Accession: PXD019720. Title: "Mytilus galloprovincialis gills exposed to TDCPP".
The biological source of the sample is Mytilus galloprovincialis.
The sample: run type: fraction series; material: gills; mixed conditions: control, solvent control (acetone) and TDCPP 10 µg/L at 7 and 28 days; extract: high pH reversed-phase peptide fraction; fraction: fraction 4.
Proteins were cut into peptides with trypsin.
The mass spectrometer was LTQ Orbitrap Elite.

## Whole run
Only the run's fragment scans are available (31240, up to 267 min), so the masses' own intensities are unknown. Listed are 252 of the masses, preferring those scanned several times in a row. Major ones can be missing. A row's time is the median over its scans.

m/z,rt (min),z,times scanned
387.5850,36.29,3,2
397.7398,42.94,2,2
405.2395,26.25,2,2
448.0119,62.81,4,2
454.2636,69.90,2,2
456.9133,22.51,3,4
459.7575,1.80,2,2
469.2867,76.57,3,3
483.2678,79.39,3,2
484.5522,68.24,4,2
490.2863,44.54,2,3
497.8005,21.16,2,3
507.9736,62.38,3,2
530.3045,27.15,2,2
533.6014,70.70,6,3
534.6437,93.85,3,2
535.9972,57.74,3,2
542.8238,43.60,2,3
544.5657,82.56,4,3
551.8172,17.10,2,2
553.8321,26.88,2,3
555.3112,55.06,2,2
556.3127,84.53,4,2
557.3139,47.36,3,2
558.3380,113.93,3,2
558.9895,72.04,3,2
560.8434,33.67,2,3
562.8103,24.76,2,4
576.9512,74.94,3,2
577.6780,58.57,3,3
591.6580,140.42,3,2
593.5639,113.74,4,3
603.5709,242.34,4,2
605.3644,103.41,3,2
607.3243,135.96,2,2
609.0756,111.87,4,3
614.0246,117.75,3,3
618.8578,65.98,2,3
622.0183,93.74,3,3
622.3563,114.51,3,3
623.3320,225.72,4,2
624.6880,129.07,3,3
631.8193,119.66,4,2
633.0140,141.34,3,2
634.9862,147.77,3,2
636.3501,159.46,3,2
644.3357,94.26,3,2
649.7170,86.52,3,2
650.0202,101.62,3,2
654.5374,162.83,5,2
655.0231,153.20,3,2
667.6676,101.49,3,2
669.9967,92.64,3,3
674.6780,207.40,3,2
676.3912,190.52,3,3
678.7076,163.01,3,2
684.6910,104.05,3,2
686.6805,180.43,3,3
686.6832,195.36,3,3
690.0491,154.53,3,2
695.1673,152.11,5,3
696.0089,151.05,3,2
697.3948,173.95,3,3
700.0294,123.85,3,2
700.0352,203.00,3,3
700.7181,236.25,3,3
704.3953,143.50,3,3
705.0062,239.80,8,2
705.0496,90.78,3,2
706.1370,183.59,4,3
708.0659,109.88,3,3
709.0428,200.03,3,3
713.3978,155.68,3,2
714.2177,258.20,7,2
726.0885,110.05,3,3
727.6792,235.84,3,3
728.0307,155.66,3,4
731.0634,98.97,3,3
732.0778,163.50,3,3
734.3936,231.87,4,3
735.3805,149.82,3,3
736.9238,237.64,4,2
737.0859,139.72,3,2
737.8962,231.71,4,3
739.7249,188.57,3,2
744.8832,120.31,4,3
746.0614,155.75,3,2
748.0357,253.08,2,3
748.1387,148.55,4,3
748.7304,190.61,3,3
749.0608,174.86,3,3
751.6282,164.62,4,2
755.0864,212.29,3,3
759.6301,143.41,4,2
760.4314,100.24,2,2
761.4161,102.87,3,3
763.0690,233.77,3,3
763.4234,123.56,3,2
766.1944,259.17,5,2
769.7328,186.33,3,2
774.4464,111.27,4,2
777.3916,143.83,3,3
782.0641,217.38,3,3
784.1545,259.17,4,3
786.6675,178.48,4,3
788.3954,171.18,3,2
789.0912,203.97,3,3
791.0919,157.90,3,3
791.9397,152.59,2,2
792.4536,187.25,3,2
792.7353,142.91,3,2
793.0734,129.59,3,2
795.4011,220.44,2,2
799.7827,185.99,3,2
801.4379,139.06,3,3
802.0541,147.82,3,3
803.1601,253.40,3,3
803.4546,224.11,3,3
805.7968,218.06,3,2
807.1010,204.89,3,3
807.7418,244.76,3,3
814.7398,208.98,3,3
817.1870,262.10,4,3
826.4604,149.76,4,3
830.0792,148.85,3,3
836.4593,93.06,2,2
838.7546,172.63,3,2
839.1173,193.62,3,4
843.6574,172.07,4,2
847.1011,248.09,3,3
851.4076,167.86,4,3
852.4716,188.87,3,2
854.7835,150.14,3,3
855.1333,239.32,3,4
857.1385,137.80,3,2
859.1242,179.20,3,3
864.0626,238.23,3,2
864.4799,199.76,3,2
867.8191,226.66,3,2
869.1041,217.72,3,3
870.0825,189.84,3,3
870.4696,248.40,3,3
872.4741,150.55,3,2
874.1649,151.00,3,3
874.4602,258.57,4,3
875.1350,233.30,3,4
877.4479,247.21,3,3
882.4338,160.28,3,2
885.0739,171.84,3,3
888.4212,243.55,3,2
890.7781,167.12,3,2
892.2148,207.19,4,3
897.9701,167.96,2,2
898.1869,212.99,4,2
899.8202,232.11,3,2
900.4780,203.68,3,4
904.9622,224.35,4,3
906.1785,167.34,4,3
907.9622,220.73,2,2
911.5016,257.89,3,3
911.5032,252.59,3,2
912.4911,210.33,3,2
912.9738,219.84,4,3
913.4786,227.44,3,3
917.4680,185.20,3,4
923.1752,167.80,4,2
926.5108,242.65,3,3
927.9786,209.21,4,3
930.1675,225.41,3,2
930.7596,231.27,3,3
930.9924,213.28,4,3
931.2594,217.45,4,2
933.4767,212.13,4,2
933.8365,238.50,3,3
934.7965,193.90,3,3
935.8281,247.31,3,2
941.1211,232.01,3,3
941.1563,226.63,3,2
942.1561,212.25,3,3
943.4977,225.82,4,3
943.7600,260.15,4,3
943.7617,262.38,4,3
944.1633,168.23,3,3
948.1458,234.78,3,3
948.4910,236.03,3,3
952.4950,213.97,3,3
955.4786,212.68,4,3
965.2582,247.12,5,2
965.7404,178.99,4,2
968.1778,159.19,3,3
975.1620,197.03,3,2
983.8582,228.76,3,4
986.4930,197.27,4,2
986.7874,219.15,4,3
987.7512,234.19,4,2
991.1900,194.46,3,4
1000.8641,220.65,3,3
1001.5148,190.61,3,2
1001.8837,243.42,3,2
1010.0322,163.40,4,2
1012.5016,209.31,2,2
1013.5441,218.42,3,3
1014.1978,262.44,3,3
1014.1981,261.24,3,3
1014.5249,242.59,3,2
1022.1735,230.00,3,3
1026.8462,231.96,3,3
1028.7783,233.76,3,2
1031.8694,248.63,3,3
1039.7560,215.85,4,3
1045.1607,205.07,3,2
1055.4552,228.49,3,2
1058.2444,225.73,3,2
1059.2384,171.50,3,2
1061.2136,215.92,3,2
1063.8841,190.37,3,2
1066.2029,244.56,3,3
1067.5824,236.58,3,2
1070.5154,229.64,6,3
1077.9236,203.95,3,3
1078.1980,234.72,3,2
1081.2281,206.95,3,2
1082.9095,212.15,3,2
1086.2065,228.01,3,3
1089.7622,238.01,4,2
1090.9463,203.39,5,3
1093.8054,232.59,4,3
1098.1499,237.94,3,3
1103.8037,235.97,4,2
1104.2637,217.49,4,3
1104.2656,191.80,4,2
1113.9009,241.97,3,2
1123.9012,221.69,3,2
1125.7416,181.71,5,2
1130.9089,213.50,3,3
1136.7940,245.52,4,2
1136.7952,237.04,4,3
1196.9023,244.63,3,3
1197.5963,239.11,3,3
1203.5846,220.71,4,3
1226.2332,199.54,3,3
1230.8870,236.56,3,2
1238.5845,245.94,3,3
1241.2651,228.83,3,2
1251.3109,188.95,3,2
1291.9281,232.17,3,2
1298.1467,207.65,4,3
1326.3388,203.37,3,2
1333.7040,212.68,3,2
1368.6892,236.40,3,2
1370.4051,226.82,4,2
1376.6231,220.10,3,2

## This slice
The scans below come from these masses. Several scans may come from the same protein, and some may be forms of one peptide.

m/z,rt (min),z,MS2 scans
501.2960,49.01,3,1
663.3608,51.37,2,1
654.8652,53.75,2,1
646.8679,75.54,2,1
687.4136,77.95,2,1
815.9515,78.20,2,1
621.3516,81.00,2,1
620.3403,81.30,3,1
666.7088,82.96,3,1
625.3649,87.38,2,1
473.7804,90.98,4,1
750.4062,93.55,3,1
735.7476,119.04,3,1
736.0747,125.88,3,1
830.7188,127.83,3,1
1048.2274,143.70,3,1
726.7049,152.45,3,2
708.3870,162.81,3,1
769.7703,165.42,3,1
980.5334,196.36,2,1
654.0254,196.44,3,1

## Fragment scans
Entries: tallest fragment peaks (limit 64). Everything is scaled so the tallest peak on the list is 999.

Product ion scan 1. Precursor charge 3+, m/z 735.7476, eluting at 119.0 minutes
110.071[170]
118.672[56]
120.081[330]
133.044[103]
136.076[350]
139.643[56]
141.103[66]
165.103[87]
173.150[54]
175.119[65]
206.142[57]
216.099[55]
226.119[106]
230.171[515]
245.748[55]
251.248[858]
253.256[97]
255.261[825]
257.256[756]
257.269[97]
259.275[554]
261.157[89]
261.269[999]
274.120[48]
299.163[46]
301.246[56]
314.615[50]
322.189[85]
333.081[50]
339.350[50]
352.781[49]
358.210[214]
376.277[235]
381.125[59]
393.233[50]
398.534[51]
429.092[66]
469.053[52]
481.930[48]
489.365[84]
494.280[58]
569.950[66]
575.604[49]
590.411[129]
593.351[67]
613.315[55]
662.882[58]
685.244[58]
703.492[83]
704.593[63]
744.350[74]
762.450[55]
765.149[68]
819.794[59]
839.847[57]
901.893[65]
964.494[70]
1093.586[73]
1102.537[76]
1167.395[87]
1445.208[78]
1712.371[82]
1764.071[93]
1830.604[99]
Candidate: (tmt)-YTVQENAQNPQLTIK(tmt)
Probability: 90%
From: Hemicentin (MGAL_10B052986, A0A8B6GHQ6)
Peak identities: [(136.076, "imm. Y"), (230.171, "whole tag"), (376.277, "y1"), (393.233, "b1"), (489.365, "y2"), (494.280, "b2"), (590.411, "y3"), (593.351, "b3"), (703.492, "y4"), (964.494, "b6")]

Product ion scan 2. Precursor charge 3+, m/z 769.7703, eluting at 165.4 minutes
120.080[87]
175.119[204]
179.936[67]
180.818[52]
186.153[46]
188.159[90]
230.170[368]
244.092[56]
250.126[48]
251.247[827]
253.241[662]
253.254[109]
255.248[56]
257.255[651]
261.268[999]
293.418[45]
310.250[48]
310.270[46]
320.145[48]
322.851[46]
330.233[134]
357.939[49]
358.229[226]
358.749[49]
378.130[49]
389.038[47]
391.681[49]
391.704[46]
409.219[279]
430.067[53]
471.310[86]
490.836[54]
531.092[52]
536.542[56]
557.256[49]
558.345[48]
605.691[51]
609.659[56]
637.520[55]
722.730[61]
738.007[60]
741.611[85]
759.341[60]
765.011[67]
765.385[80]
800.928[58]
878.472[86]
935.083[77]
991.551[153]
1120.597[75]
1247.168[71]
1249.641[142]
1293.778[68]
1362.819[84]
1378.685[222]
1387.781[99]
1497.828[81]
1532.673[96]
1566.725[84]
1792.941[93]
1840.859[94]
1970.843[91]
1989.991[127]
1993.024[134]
Candidate: (tmt)-QLTK(tmt)EEELLLQDFSR
Probability: 99%
From: Translocon-associated protein subunit gamma (MGAL_10B067768, A0A8B6G4D1)
Peak identities: [(120.080, "imm. F"), (175.119, "y1"), (230.170, "whole tag"), (330.233, "a1"), (358.229, "b1"), (409.219, "y3"), (471.310, "b2"), (765.385, "y6"), (878.472, "y7"), (991.551, "y8"), (1120.597, "y9"), (1249.641, "y10"), (1378.685, "y11")]

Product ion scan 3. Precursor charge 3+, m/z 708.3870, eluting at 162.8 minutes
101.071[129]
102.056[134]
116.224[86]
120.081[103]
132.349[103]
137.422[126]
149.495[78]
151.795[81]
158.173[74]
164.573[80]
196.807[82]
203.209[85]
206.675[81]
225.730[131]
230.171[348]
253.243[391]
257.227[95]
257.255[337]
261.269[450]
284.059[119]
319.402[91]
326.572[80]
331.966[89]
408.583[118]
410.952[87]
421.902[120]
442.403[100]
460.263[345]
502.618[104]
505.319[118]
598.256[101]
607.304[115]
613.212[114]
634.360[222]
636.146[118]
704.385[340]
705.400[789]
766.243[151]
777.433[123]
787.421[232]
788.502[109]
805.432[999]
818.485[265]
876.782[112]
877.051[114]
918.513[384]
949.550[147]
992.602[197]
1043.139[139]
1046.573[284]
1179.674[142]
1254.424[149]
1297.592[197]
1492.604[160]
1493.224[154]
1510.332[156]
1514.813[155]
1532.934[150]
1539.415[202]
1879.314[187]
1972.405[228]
Candidate: (tmt)-ETPFTLQMQIAEEK(tmt)
Probability: 99%
From: dolichyl-diphosphooligosaccharide--protein glycotransferase (MGAL_10B040928, A0A8B6GD52)
Peak identities: [(101.071, "imm. Q"), (102.056, "imm. E"), (120.081, "imm. F"), (230.171, "whole tag"), (460.263, "b2"), (505.319, "y2"), (634.360, "y3"), (704.385, "b4"), (705.400, "y4"), (777.433, "a5"), (787.421, "b5-H2O"), (805.432, "b5"), (818.485, "y5"), (918.513, "b6"), (1046.573, "b7")]

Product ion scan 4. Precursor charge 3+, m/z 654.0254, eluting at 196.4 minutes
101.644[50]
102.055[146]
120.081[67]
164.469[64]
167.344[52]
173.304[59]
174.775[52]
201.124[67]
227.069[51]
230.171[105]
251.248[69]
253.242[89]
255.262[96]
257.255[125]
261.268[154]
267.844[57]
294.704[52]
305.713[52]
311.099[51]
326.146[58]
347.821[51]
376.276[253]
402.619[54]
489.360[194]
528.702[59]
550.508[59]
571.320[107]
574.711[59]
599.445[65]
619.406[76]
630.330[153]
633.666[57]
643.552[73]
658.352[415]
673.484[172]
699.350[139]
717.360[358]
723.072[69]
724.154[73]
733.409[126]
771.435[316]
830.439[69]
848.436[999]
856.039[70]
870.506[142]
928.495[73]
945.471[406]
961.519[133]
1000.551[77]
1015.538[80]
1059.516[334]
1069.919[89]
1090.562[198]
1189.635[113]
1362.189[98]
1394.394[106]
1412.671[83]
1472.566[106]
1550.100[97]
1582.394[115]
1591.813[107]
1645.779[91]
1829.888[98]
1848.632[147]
Candidate: (tmt)-INFEDLEVISPIEGR
Probability: 99%
From: dolichyl-diphosphooligosaccharide--protein glycotransferase (MGAL_10B040928, A0A8B6GD52)
Peak identities: [(102.055, "imm. E"), (120.081, "imm. F"), (230.171, "whole tag"), (571.320, "y5"), (658.352, "y6"), (733.409, "b4"), (771.435, "y7"), (848.436, "b5"), (870.506, "y8"), (961.519, "b6"), (1090.562, "b7"), (1189.635, "b8")]

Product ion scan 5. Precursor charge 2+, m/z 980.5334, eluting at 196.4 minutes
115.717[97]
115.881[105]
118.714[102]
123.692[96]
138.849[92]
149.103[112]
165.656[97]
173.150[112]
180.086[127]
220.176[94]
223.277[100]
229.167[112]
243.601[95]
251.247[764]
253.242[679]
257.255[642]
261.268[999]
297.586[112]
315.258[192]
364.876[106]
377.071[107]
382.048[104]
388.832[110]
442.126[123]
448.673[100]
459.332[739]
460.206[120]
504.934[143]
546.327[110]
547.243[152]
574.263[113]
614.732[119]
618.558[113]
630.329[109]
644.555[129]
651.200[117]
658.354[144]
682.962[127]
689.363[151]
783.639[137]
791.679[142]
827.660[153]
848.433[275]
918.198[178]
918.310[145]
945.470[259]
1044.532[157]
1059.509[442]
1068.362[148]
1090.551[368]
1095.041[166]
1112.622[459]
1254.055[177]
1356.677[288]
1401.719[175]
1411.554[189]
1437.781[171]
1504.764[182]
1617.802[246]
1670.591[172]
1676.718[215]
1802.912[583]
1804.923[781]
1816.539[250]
The same neutral mass as scan 4, in a different charge state and at about the same time. Shared peaks include scan 4's b5, b7 and y6.
Candidate: (tmt)-INFEDLEVISPIEGR
Probability: 90%
From: dolichyl-diphosphooligosaccharide--protein glycotransferase (MGAL_10B040928, A0A8B6GD52)
Peak identities: [(315.258, "a1"), (658.354, "y6"), (848.433, "b5"), (1090.551, "b7"), (1112.622, "y10"), (1356.677, "y12"), (1617.802, "y14")]

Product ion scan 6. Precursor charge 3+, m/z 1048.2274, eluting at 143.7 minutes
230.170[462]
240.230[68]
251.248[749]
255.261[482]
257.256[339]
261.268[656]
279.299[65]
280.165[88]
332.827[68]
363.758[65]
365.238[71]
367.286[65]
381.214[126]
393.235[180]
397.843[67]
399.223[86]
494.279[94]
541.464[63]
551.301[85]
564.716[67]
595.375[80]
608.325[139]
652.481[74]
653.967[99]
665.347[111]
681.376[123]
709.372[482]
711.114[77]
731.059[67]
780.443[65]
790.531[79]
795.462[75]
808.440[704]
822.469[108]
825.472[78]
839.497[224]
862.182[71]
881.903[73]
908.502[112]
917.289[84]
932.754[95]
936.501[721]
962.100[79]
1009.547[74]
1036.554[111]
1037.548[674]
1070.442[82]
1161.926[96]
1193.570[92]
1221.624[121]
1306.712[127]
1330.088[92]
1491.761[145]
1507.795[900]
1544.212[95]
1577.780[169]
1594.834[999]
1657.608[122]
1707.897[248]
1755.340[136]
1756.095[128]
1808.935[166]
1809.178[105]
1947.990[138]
Candidate: (tmt)-YTGGTVQTPSLTISPVEEVDRGSYK(tmt)
Probability: 99%
From: Hemicentin (MGAL_10B052986, A0A8B6GHQ6)
Peak identities: [(230.170, "whole tag"), (365.238, "a1"), (393.235, "b1"), (399.223, "TPSL internal"), (494.279, "b2"), (551.301, "b3"), (608.325, "b4"), (681.376, "a5"), (709.372, "b5"), (780.443, "a6"), (808.440, "b6"), (822.469, "y5-NH3"), (839.497, "y5"), (908.502, "a7"), (936.501, "b7"), (1009.547, "a8"), (1036.554, "y7-NH3"), (1037.548, "b8"), (1221.624, "b10"), (1507.795, "y11"), (1577.780, "y12-NH3"), (1594.834, "y12"), (1707.897, "y13"), (1808.935, "y14")]

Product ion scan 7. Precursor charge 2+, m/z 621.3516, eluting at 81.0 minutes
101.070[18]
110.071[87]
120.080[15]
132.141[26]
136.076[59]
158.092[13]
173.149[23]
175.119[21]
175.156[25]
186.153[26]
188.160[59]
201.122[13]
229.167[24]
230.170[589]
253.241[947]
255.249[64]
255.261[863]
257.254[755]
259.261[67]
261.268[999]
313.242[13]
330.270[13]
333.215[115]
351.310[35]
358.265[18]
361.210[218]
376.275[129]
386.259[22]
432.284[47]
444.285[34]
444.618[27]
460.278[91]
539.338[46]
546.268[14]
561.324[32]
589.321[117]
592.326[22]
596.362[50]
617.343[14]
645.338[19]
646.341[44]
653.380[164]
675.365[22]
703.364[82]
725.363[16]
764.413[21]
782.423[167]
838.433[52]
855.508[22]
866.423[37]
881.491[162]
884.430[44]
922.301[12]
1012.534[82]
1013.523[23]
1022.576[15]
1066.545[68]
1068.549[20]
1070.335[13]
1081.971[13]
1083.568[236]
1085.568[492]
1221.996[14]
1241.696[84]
Candidate: (tmt)-MVEGGYK(tmt)
Probability: 99%
From: Protein DJ-1 (MGAL_10B078820, A0A8B6HEF8)
Peak identities: [(136.076, "imm. Y"), (230.170, "whole tag"), (333.215, "a1"), (358.265, "y1-H2O"), (361.210, "b1"), (376.275, "y1"), (432.284, "a2"), (460.278, "b2"), (539.338, "y2"), (561.324, "a3"), (589.321, "b3"), (596.362, "y3"), (646.341, "b4"), (653.380, "y4"), (675.365, "a5"), (703.364, "b5"), (764.413, "y5-H2O"), (782.423, "y5"), (838.433, "a6"), (866.423, "b6"), (881.491, "y6"), (1241.696, "precursor")]

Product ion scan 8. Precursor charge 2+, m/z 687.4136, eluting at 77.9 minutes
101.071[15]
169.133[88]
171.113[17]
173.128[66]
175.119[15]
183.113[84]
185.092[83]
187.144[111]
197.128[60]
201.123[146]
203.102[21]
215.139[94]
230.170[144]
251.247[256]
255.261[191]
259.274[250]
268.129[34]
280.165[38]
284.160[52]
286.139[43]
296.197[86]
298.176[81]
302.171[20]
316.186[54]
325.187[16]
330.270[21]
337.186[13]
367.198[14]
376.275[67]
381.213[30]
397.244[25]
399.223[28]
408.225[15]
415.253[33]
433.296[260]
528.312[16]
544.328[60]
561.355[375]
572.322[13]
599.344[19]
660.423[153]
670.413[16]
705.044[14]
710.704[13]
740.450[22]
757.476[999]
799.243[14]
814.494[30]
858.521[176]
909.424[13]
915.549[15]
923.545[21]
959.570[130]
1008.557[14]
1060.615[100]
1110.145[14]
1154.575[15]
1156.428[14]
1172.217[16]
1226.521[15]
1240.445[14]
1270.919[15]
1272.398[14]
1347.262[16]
Candidate: VTITTTPVQGK(tmt)
Probability: 99%
From: Hemicentin (MGAL_10B052986, A0A8B6GHQ6)
Peak identities: [(101.071, "imm. Q"), (169.133, "PV-CO internal"), (173.128, "a2"), (183.113, "b2-H2O"), (185.092, "TT-H2O internal"), (187.144, "TI-CO internal"), (197.128, "PV internal"), (201.123, "b2"), (203.102, "TT internal"), (215.139, "TI internal"), (230.170, "whole tag"), (280.165, "TPV-H2O internal"), (296.197, "b3-H2O"), (298.176, "TPV internal"), (316.186, "TIT internal"), (325.187, "PVQ internal"), (376.275, "y1"), (397.244, "b4-H2O"), (399.223, "TTPV internal"), (415.253, "b4"), (433.296, "y2"), (544.328, "y3-NH3"), (561.355, "y3"), (599.344, "b6-H2O"), (660.423, "y4"), (740.450, "y5-NH3"), (757.476, "y5"), (858.521, "y6"), (959.570, "y7"), (1060.615, "y8")]

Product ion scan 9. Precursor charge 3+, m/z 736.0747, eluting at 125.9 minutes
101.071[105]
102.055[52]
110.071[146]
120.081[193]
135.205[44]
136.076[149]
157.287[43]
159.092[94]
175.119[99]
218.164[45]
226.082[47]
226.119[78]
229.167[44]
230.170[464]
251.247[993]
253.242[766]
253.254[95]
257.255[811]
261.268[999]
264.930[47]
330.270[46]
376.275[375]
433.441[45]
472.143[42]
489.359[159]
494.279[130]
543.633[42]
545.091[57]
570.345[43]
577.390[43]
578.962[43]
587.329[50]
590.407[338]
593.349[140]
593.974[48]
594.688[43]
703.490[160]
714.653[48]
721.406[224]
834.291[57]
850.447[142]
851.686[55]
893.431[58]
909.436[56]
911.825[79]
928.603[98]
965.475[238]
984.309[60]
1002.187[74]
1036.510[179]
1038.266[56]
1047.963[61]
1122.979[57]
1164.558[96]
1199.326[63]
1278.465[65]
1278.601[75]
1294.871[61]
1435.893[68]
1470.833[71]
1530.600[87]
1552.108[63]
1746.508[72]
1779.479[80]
Against scan 1, the neutral mass is about 0.98 Da heavier. Shared peaks include that scan's b2, b3, y1, y2, y3 and y4. Shifted by that mass: scan 1's b6 to 965.475.
Candidate: (tmt)-YTVQEN(deam)AQNPQLTIK(tmt)
Probability: 99%
From: Hemicentin (MGAL_10B052986, A0A8B6GHQ6)
Peak identities: [(101.071, "imm. Q"), (102.055, "imm. E"), (136.076, "imm. Y"), (230.170, "whole tag"), (376.275, "y1"), (489.359, "y2"), (494.279, "b2"), (590.407, "y3"), (593.349, "b3"), (703.490, "y4"), (721.406, "b4"), (850.447, "b5"), (928.603, "y6"), (965.475, "b6"), (1036.510, "b7"), (1164.558, "b8"), (1278.601, "b9")]

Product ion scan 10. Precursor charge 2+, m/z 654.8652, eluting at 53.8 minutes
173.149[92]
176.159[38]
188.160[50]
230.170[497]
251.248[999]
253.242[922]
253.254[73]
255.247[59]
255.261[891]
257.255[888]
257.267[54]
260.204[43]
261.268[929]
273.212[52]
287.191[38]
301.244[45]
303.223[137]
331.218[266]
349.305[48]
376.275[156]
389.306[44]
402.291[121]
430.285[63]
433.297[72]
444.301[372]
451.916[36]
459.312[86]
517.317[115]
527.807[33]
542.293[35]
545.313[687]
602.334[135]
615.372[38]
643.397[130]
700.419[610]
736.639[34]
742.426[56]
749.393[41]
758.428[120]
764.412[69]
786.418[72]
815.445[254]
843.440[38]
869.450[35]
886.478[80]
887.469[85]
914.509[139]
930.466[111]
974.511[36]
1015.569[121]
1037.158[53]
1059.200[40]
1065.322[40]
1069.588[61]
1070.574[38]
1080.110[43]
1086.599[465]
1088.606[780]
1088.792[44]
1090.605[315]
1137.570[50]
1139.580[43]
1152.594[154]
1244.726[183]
Candidate: (tmt)-TVDGPSM(ox)K(tmt)
Probability: 90%
From: Glyceraldehyde-3-phosphate dehydrogenase (MGAL_10B004219, A0A8B6DZ81)
Peak identities: [(230.170, "whole tag"), (303.223, "a1"), (331.218, "b1"), (376.275, "y1"), (402.291, "a2"), (430.285, "b2"), (459.312, "y2-CH4SO"), (517.317, "a3"), (545.313, "b3"), (602.334, "b4"), (643.397, "y4-CH4SO"), (700.419, "y5-CH4SO"), (758.428, "a6"), (764.412, "y5"), (786.418, "b6"), (815.445, "y6-CH4SO"), (869.450, "b7-CH4SO"), (914.509, "y7-CH4SO")]

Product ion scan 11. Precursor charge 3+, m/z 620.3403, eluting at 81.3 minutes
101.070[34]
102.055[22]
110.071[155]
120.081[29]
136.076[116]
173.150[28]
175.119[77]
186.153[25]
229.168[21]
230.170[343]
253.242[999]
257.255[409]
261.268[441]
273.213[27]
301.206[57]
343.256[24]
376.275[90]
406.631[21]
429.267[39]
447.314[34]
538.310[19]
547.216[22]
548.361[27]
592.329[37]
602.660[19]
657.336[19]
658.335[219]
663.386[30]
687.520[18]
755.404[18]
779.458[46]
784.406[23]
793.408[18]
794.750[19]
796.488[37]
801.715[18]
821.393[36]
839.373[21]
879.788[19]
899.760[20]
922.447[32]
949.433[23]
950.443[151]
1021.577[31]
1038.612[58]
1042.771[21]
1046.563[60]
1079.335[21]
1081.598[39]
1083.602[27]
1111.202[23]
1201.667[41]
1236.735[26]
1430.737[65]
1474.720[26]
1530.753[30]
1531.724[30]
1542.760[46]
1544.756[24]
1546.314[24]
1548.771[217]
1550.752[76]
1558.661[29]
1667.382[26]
Candidate: (tmt)-AQNDYEITK(tmt)YR
Probability: 99%
From: Hemicentin (MGAL_10B052986, A0A8B6GHQ6)
Peak identities: [(101.070, "imm. Q"), (102.055, "imm. E"), (136.076, "imm. Y"), (175.119, "y1"), (230.170, "whole tag"), (273.213, "a1"), (301.206, "b1"), (429.267, "b2"), (592.329, "y7-H2O++"), (658.335, "b4"), (779.458, "y4-NH3"), (793.408, "a5"), (796.488, "y4"), (821.393, "b5"), (922.447, "a6"), (950.443, "b6"), (1021.577, "y6-NH3"), (1038.612, "y6"), (1201.667, "y7"), (1430.737, "y9")]

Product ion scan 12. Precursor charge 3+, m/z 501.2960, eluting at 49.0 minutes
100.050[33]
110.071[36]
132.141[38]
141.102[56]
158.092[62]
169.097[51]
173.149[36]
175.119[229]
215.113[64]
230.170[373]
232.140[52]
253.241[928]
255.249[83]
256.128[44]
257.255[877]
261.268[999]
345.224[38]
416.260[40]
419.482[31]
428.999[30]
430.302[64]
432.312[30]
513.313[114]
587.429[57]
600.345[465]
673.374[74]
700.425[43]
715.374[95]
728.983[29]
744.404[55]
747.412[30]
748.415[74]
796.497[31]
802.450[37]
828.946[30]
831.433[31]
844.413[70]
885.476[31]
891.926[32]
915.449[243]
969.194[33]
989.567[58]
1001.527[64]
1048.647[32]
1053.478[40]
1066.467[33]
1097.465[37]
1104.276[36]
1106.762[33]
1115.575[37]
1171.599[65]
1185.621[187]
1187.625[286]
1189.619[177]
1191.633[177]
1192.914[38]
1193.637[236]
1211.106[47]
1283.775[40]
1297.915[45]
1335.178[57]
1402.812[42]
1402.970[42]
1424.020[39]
Candidate: (tmt)-K(tmt)AEDSPAIGR
Probability: 99%
From: UBC core domain-containing protein (MGAL_10B037495, A0A8B6EK71)
Peak identities: [(158.092, "y1-NH3"), (175.119, "y1"), (215.113, "y2-NH3"), (230.170, "whole tag"), (232.140, "y2"), (256.128, "SPA internal"), (345.224, "y3"), (416.260, "y4"), (513.313, "y5"), (587.429, "b1"), (600.345, "y6"), (715.374, "y7"), (844.413, "y8"), (915.449, "y9"), (989.567, "b5")]

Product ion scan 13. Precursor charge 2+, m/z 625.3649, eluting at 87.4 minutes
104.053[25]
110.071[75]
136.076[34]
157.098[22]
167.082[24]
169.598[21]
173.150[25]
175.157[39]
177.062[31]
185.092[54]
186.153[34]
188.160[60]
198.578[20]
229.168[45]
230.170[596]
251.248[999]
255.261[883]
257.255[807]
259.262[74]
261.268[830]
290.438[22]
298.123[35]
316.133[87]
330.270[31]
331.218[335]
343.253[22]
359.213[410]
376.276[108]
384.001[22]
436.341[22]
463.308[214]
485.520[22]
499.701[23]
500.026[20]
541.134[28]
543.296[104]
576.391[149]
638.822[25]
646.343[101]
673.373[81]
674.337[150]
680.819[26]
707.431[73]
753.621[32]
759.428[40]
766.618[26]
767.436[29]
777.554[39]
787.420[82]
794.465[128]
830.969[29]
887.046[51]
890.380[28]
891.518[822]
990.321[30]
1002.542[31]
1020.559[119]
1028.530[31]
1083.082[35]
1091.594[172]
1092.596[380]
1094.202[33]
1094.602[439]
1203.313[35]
Candidate: (tmt)-EPSMISK(tmt)
Probability: 99%
From: Hemicentin (MGAL_10B052986, A0A8B6GHQ6)
Peak identities: [(104.053, "imm. M"), (230.170, "whole tag"), (298.123, "PSM-H2O internal"), (316.133, "PSM internal"), (331.218, "a1"), (359.213, "b1"), (376.276, "y1"), (463.308, "y2"), (543.296, "b3"), (576.391, "y3"), (646.343, "a4"), (674.337, "b4"), (707.431, "y4"), (759.428, "a5"), (787.420, "b5"), (794.465, "y5"), (891.518, "y6")]

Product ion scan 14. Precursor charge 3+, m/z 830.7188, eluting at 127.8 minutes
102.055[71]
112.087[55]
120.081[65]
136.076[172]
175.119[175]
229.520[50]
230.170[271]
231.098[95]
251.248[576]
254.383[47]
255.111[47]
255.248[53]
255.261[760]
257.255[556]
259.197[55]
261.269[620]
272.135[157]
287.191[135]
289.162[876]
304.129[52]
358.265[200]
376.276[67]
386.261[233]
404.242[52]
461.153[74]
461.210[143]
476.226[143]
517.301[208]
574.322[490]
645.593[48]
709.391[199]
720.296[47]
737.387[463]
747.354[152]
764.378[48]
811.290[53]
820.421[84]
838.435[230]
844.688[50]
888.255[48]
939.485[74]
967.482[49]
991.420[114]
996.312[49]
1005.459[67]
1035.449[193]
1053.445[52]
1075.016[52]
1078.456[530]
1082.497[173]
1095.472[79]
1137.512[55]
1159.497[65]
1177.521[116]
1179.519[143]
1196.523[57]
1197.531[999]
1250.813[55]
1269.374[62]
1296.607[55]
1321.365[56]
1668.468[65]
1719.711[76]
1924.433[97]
Candidate: (tmt)-GVMGYTEDDVVSEDFRGDNR
Probability: 99%
From: Glyceraldehyde-3-phosphate dehydrogenase (MGAL_10B004219, A0A8B6DZ81)
Peak identities: [(102.055, "imm. E"), (112.087, "imm. R-NH3"), (120.081, "imm. F"), (136.076, "imm. Y"), (175.119, "y1"), (230.170, "whole tag"), (231.098, "TE internal"), (259.197, "a1"), (272.135, "y2-NH3"), (287.191, "b1"), (289.162, "y2"), (358.265, "a2"), (386.261, "b2"), (461.153, "TEDD internal"), (461.210, "y4"), (476.226, "DFRG internal"), (517.301, "b3"), (574.322, "b4"), (709.391, "a5"), (737.387, "b5"), (747.354, "y6-NH3"), (764.378, "y6"), (820.421, "b6-H2O"), (838.435, "b6"), (939.485, "a7"), (967.482, "b7"), (991.420, "y8-NH3"), (1078.456, "y9-NH3"), (1082.497, "b8"), (1095.472, "y9"), (1177.521, "y10-NH3"), (1179.519, "b9-H2O"), (1197.531, "b9"), (1296.607, "b10")]

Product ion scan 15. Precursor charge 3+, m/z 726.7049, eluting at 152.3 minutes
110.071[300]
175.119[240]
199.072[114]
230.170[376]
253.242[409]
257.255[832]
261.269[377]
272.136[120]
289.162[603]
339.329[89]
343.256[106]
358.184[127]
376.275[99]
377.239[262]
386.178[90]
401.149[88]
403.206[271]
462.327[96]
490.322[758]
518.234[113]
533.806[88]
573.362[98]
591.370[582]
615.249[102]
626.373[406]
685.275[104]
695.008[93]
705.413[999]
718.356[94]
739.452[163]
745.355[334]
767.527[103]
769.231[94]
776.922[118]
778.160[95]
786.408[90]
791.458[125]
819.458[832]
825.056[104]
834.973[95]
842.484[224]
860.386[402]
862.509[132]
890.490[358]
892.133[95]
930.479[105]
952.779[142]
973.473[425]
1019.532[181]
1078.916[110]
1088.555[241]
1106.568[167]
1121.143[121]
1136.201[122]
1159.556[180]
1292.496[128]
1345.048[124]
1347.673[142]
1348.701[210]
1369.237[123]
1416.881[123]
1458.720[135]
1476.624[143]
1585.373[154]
Candidate: (tmt)-FITNNAESVIDINN(deam)NNR
Probability: 95%
From: Hemicentin (MGAL_10B052986, A0A8B6GHQ6)
Peak identities: [(175.119, "y1"), (230.170, "whole tag"), (272.136, "y2-NH3"), (289.162, "y2"), (377.239, "b1"), (386.178, "y3-NH3"), (403.206, "y3"), (462.327, "a2"), (490.322, "b2"), (518.234, "y4"), (573.362, "b3-H2O"), (591.370, "b3"), (615.249, "y5-NH3"), (705.413, "b4"), (745.355, "y6"), (791.458, "a5"), (819.458, "b5"), (860.386, "y7"), (890.490, "b6"), (973.473, "y8"), (1019.532, "b7"), (1088.555, "b8-H2O"), (1106.568, "b8")]

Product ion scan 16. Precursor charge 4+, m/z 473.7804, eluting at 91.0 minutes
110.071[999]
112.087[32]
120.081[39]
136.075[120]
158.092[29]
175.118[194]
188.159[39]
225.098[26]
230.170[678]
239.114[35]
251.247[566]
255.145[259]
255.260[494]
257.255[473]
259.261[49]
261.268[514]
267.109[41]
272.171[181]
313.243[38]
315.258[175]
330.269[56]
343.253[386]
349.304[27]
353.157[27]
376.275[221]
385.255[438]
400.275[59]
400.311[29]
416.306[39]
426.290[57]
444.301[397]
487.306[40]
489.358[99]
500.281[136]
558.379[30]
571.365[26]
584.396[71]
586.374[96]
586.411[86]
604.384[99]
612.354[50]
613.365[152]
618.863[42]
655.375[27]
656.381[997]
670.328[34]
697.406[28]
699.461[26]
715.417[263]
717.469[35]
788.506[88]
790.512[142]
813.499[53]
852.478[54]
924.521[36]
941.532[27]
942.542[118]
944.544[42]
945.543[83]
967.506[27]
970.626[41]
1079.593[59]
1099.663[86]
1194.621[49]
Candidate: (tmt)-ITPDHEK(tmt)LDIPR
Probability: 99%
From: Hemicentin (MGAL_10B052986, A0A8B6GHQ6)
Peak identities: [(110.071, "imm. H"), (112.087, "imm. R-NH3"), (158.092, "y1-NH3"), (175.118, "y1"), (230.170, "whole tag"), (239.114, "HE-CO internal"), (255.145, "y2-NH3"), (267.109, "HE internal"), (272.171, "y2"), (315.258, "a1"), (343.253, "b1"), (385.255, "y3"), (416.306, "a2"), (426.290, "b2-H2O"), (444.301, "b2"), (487.306, "EK(tmt) internal"), (500.281, "y4"), (586.374, "K(tmt)LD internal"), (613.365, "y5"), (618.863, "y8++"), (656.381, "b4"), (699.461, "K(tmt)LDI internal"), (715.417, "EK(tmt)LD internal"), (970.626, "y6"), (1099.663, "y7")]

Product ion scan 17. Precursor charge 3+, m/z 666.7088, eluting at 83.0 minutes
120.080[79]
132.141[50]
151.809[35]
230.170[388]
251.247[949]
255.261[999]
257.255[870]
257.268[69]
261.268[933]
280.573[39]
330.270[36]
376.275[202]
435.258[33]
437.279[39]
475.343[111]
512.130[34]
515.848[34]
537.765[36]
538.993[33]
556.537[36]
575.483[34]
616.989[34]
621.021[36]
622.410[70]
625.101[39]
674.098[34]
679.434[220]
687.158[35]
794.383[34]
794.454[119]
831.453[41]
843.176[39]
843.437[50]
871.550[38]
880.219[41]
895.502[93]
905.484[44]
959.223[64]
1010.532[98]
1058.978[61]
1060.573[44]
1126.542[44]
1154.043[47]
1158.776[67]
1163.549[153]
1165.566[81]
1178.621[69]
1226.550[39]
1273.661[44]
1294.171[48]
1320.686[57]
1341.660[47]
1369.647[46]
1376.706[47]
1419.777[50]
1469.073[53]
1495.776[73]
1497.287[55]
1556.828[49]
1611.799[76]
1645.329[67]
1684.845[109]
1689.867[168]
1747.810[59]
Candidate: (tmt)-AK(tmt)TNDDTDGFVK(tmt)
Probability: 90%
From: Dihydrolipoyl dehydrogenase (MGAL_10B044191, A0A8B6DQH5)
Peak identities: [(120.080, "imm. F"), (230.170, "whole tag"), (376.275, "y1"), (437.279, "b4++"), (475.343, "y2"), (622.410, "y3"), (679.434, "y4"), (794.454, "y5"), (895.502, "y6"), (1010.532, "y7"), (1376.706, "b9")]

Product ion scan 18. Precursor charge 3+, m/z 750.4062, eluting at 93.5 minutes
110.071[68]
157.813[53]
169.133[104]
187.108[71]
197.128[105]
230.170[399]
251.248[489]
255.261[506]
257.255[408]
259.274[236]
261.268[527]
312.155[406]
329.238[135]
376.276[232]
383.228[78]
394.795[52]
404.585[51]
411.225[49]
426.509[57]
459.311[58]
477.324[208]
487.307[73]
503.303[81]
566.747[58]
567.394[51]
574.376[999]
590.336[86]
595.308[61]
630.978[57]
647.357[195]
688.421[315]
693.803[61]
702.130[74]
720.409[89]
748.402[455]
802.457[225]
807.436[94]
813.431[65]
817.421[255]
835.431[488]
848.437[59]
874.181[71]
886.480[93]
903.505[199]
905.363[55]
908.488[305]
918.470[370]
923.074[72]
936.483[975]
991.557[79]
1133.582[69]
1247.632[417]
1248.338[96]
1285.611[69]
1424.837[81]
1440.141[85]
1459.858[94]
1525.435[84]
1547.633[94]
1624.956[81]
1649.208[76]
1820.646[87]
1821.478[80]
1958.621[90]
Candidate: (tmt)-VSSSGTSTPVDVTNNPTK(tmt)
Probability: 99%
From: Hemicentin (MGAL_10B052986, A0A8B6GHQ6)
Peak identities: [(169.133, "PV-CO internal"), (197.128, "PV internal"), (230.170, "whole tag"), (312.155, "PVD internal"), (329.238, "b1"), (376.276, "y1"), (411.225, "PVDV internal"), (459.311, "y2-H2O"), (477.324, "y2"), (503.303, "b3"), (574.376, "y3"), (590.336, "b4"), (647.357, "b5"), (688.421, "y4"), (720.409, "a6"), (748.402, "b6"), (802.457, "y5"), (807.436, "a7"), (817.421, "b7-H2O"), (835.431, "b7"), (886.480, "y6-NH3"), (903.505, "y6"), (908.488, "a8"), (918.470, "b8-H2O"), (936.483, "b8"), (1247.632, "b11")]

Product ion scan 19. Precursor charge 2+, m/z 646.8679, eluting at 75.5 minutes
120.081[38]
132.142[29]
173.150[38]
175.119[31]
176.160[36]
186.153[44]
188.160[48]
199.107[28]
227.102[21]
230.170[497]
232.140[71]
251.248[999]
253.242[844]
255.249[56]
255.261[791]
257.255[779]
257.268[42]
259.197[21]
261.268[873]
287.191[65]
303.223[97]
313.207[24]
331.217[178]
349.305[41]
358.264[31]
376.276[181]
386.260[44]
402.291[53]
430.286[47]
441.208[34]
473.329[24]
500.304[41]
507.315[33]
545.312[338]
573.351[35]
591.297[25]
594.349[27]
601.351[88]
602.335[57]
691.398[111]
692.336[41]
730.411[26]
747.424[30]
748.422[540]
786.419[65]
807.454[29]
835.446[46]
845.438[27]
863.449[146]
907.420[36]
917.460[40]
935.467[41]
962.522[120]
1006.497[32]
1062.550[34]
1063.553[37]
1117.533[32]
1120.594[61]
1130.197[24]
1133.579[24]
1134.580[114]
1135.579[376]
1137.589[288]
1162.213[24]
Compared with scan 10, this peptide measures about 15.99 Da lighter. Recurring here: scan 10's b1, b2, b3, b4, b6 and y1. Shifted by that mass: that scan's y5 to 748.422.
Candidate: (tmt)-TVDGPSMK(tmt)
Probability: 99%
From: Glyceraldehyde-3-phosphate dehydrogenase (MGAL_10B004219, A0A8B6DZ81)
Peak identities: [(230.170, "whole tag"), (303.223, "a1"), (331.217, "b1"), (358.264, "y1-H2O"), (376.276, "y1"), (402.291, "a2"), (430.286, "b2"), (507.315, "y2"), (545.312, "b3"), (594.349, "y3"), (602.335, "b4"), (691.398, "y4"), (730.411, "y5-H2O"), (748.422, "y5"), (786.419, "b6"), (845.438, "y6-H2O"), (863.449, "y6"), (917.460, "b7"), (962.522, "y7")]

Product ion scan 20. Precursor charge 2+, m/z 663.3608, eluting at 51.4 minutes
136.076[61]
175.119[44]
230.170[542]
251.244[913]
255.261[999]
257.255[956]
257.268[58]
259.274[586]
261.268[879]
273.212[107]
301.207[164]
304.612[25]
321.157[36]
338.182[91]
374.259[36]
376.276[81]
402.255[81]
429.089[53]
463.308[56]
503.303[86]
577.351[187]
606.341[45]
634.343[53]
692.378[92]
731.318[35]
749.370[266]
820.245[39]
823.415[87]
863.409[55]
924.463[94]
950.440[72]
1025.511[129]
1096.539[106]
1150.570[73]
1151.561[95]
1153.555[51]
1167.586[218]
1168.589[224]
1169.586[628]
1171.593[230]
Candidate: (tmt)-ATTMDNSK(tmt)
Probability: 99%
From: Hemicentin (MGAL_10B052986, A0A8B6GHQ6)
Peak identities: [(230.170, "whole tag"), (273.212, "a1"), (301.207, "b1"), (338.182, "y4-NH3++"), (374.259, "a2"), (376.276, "y1"), (402.255, "b2"), (463.308, "y2"), (503.303, "b3"), (577.351, "y3"), (634.343, "b4"), (692.378, "y4"), (749.370, "b5"), (823.415, "y5"), (863.409, "b6"), (924.463, "y6"), (950.440, "b7"), (1025.511, "y7")]

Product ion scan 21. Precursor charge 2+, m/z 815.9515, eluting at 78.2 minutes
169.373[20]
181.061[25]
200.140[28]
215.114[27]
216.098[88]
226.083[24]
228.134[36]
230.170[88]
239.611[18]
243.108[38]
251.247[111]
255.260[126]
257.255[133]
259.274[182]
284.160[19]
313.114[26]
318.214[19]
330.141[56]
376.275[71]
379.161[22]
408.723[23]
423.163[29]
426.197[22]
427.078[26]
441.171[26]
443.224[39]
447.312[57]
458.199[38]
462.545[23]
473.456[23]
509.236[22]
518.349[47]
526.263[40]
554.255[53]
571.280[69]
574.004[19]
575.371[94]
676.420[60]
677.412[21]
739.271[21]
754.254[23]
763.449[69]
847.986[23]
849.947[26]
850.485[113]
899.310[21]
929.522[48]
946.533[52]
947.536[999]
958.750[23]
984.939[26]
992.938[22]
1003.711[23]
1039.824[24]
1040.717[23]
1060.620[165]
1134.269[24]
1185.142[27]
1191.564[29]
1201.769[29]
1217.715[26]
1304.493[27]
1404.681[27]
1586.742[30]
Candidate: GASQNIIPSSTGAAK(tmt)
Probability: 95%
From: Glyceraldehyde-3-phosphate dehydrogenase (MGAL_10B004219, A0A8B6DZ81)
Peak identities: [(200.140, "NI-CO internal"), (215.114, "QN-CO internal"), (216.098, "b3"), (228.134, "NI internal"), (230.170, "whole tag"), (243.108, "QN internal"), (330.141, "SQN internal"), (376.275, "y1"), (441.171, "b5-NH3"), (443.224, "SQNI internal"), (447.312, "y2"), (458.199, "b5"), (518.349, "y3"), (554.255, "b6-NH3"), (571.280, "b6"), (575.371, "y4"), (676.420, "y5"), (763.449, "y6"), (850.485, "y7"), (929.522, "y8-H2O"), (947.536, "y8"), (1060.620, "y9")]

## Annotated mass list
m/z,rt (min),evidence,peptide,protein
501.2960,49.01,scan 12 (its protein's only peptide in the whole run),(tmt)-K(tmt)AEDSPAIGR,UBC core domain-containing protein (A0A8B6EK71) (rests on one peptide)
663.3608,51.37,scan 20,(tmt)-ATTMDNSK(tmt),Hemicentin (A0A8B6GHQ6)
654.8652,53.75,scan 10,(tmt)-TVDGPSM(ox)K(tmt),Glyceraldehyde-3-phosphate dehydrogenase (A0A8B6DZ81)
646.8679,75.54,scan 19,(tmt)-TVDGPSMK(tmt),Glyceraldehyde-3-phosphate dehydrogenase (A0A8B6DZ81)
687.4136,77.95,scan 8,VTITTTPVQGK(tmt),Hemicentin (A0A8B6GHQ6)
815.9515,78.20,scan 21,GASQNIIPSSTGAAK(tmt),Glyceraldehyde-3-phosphate dehydrogenase (A0A8B6DZ81)
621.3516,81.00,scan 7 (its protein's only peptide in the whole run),(tmt)-MVEGGYK(tmt),Protein DJ-1 (A0A8B6HEF8) (rests on one peptide)
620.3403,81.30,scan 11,(tmt)-AQNDYEITK(tmt)YR,Hemicentin (A0A8B6GHQ6)
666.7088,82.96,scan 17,(tmt)-AK(tmt)TNDDTDGFVK(tmt),Dihydrolipoyl dehydrogenase (A0A8B6DQH5)
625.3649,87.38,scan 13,(tmt)-EPSMISK(tmt),Hemicentin (A0A8B6GHQ6)
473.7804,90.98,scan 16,(tmt)-ITPDHEK(tmt)LDIPR,Hemicentin (A0A8B6GHQ6)
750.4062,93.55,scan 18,(tmt)-VSSSGTSTPVDVTNNPTK(tmt),Hemicentin (A0A8B6GHQ6)
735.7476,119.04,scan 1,(tmt)-YTVQENAQNPQLTIK(tmt),Hemicentin (A0A8B6GHQ6)
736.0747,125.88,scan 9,(tmt)-YTVQEN(deam)AQNPQLTIK(tmt),Hemicentin (A0A8B6GHQ6)
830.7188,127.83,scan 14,(tmt)-GVMGYTEDDVVSEDFRGDNR,Glyceraldehyde-3-phosphate dehydrogenase (A0A8B6DZ81)
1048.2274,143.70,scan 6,(tmt)-YTGGTVQTPSLTISPVEEVDRGSYK(tmt),Hemicentin (A0A8B6GHQ6)
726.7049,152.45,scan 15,(tmt)-FITNNAESVIDINN(deam)NNR,Hemicentin (A0A8B6GHQ6)
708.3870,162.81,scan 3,(tmt)-ETPFTLQMQIAEEK(tmt),dolichyl-diphosphooligosaccharide--protein glycotransferase (A0A8B6GD52)
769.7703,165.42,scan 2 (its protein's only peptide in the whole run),(tmt)-QLTK(tmt)EEELLLQDFSR,Translocon-associated protein subunit gamma (A0A8B6G4D1) (rests on one peptide)
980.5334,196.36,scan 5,(tmt)-INFEDLEVISPIEGR,dolichyl-diphosphooligosaccharide--protein glycotransferase (A0A8B6GD52)
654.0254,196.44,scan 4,(tmt)-INFEDLEVISPIEGR,dolichyl-diphosphooligosaccharide--protein glycotransferase (A0A8B6GD52)

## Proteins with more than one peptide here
- Scans 1, 6, 8, 9, 11, 13, 15, 16, 18 and 20: 9 peptides of Hemicentin (MGAL_10B052986, A0A8B6GHQ6). These scans cover residues 910-924, 2640-2647, 2732-2749, 3438-3479, 3590-3600, 3920-3931, 3942-3948 and 3965-3975 of its 4073 residues.
- Scans 3, 4 and 5: 2 peptides of dolichyl-diphosphooligosaccharide--protein glycotransferase (MGAL_10B040928, A0A8B6GD52). These scans cover residues 780-808 of its 1162 residues.
- Scans 10, 14, 19 and 21: 3 peptides of Glyceraldehyde-3-phosphate dehydrogenase (MGAL_10B004219, A0A8B6DZ81). These scans cover residues 185-192, 199-213 and 270-289 of its 335 residues.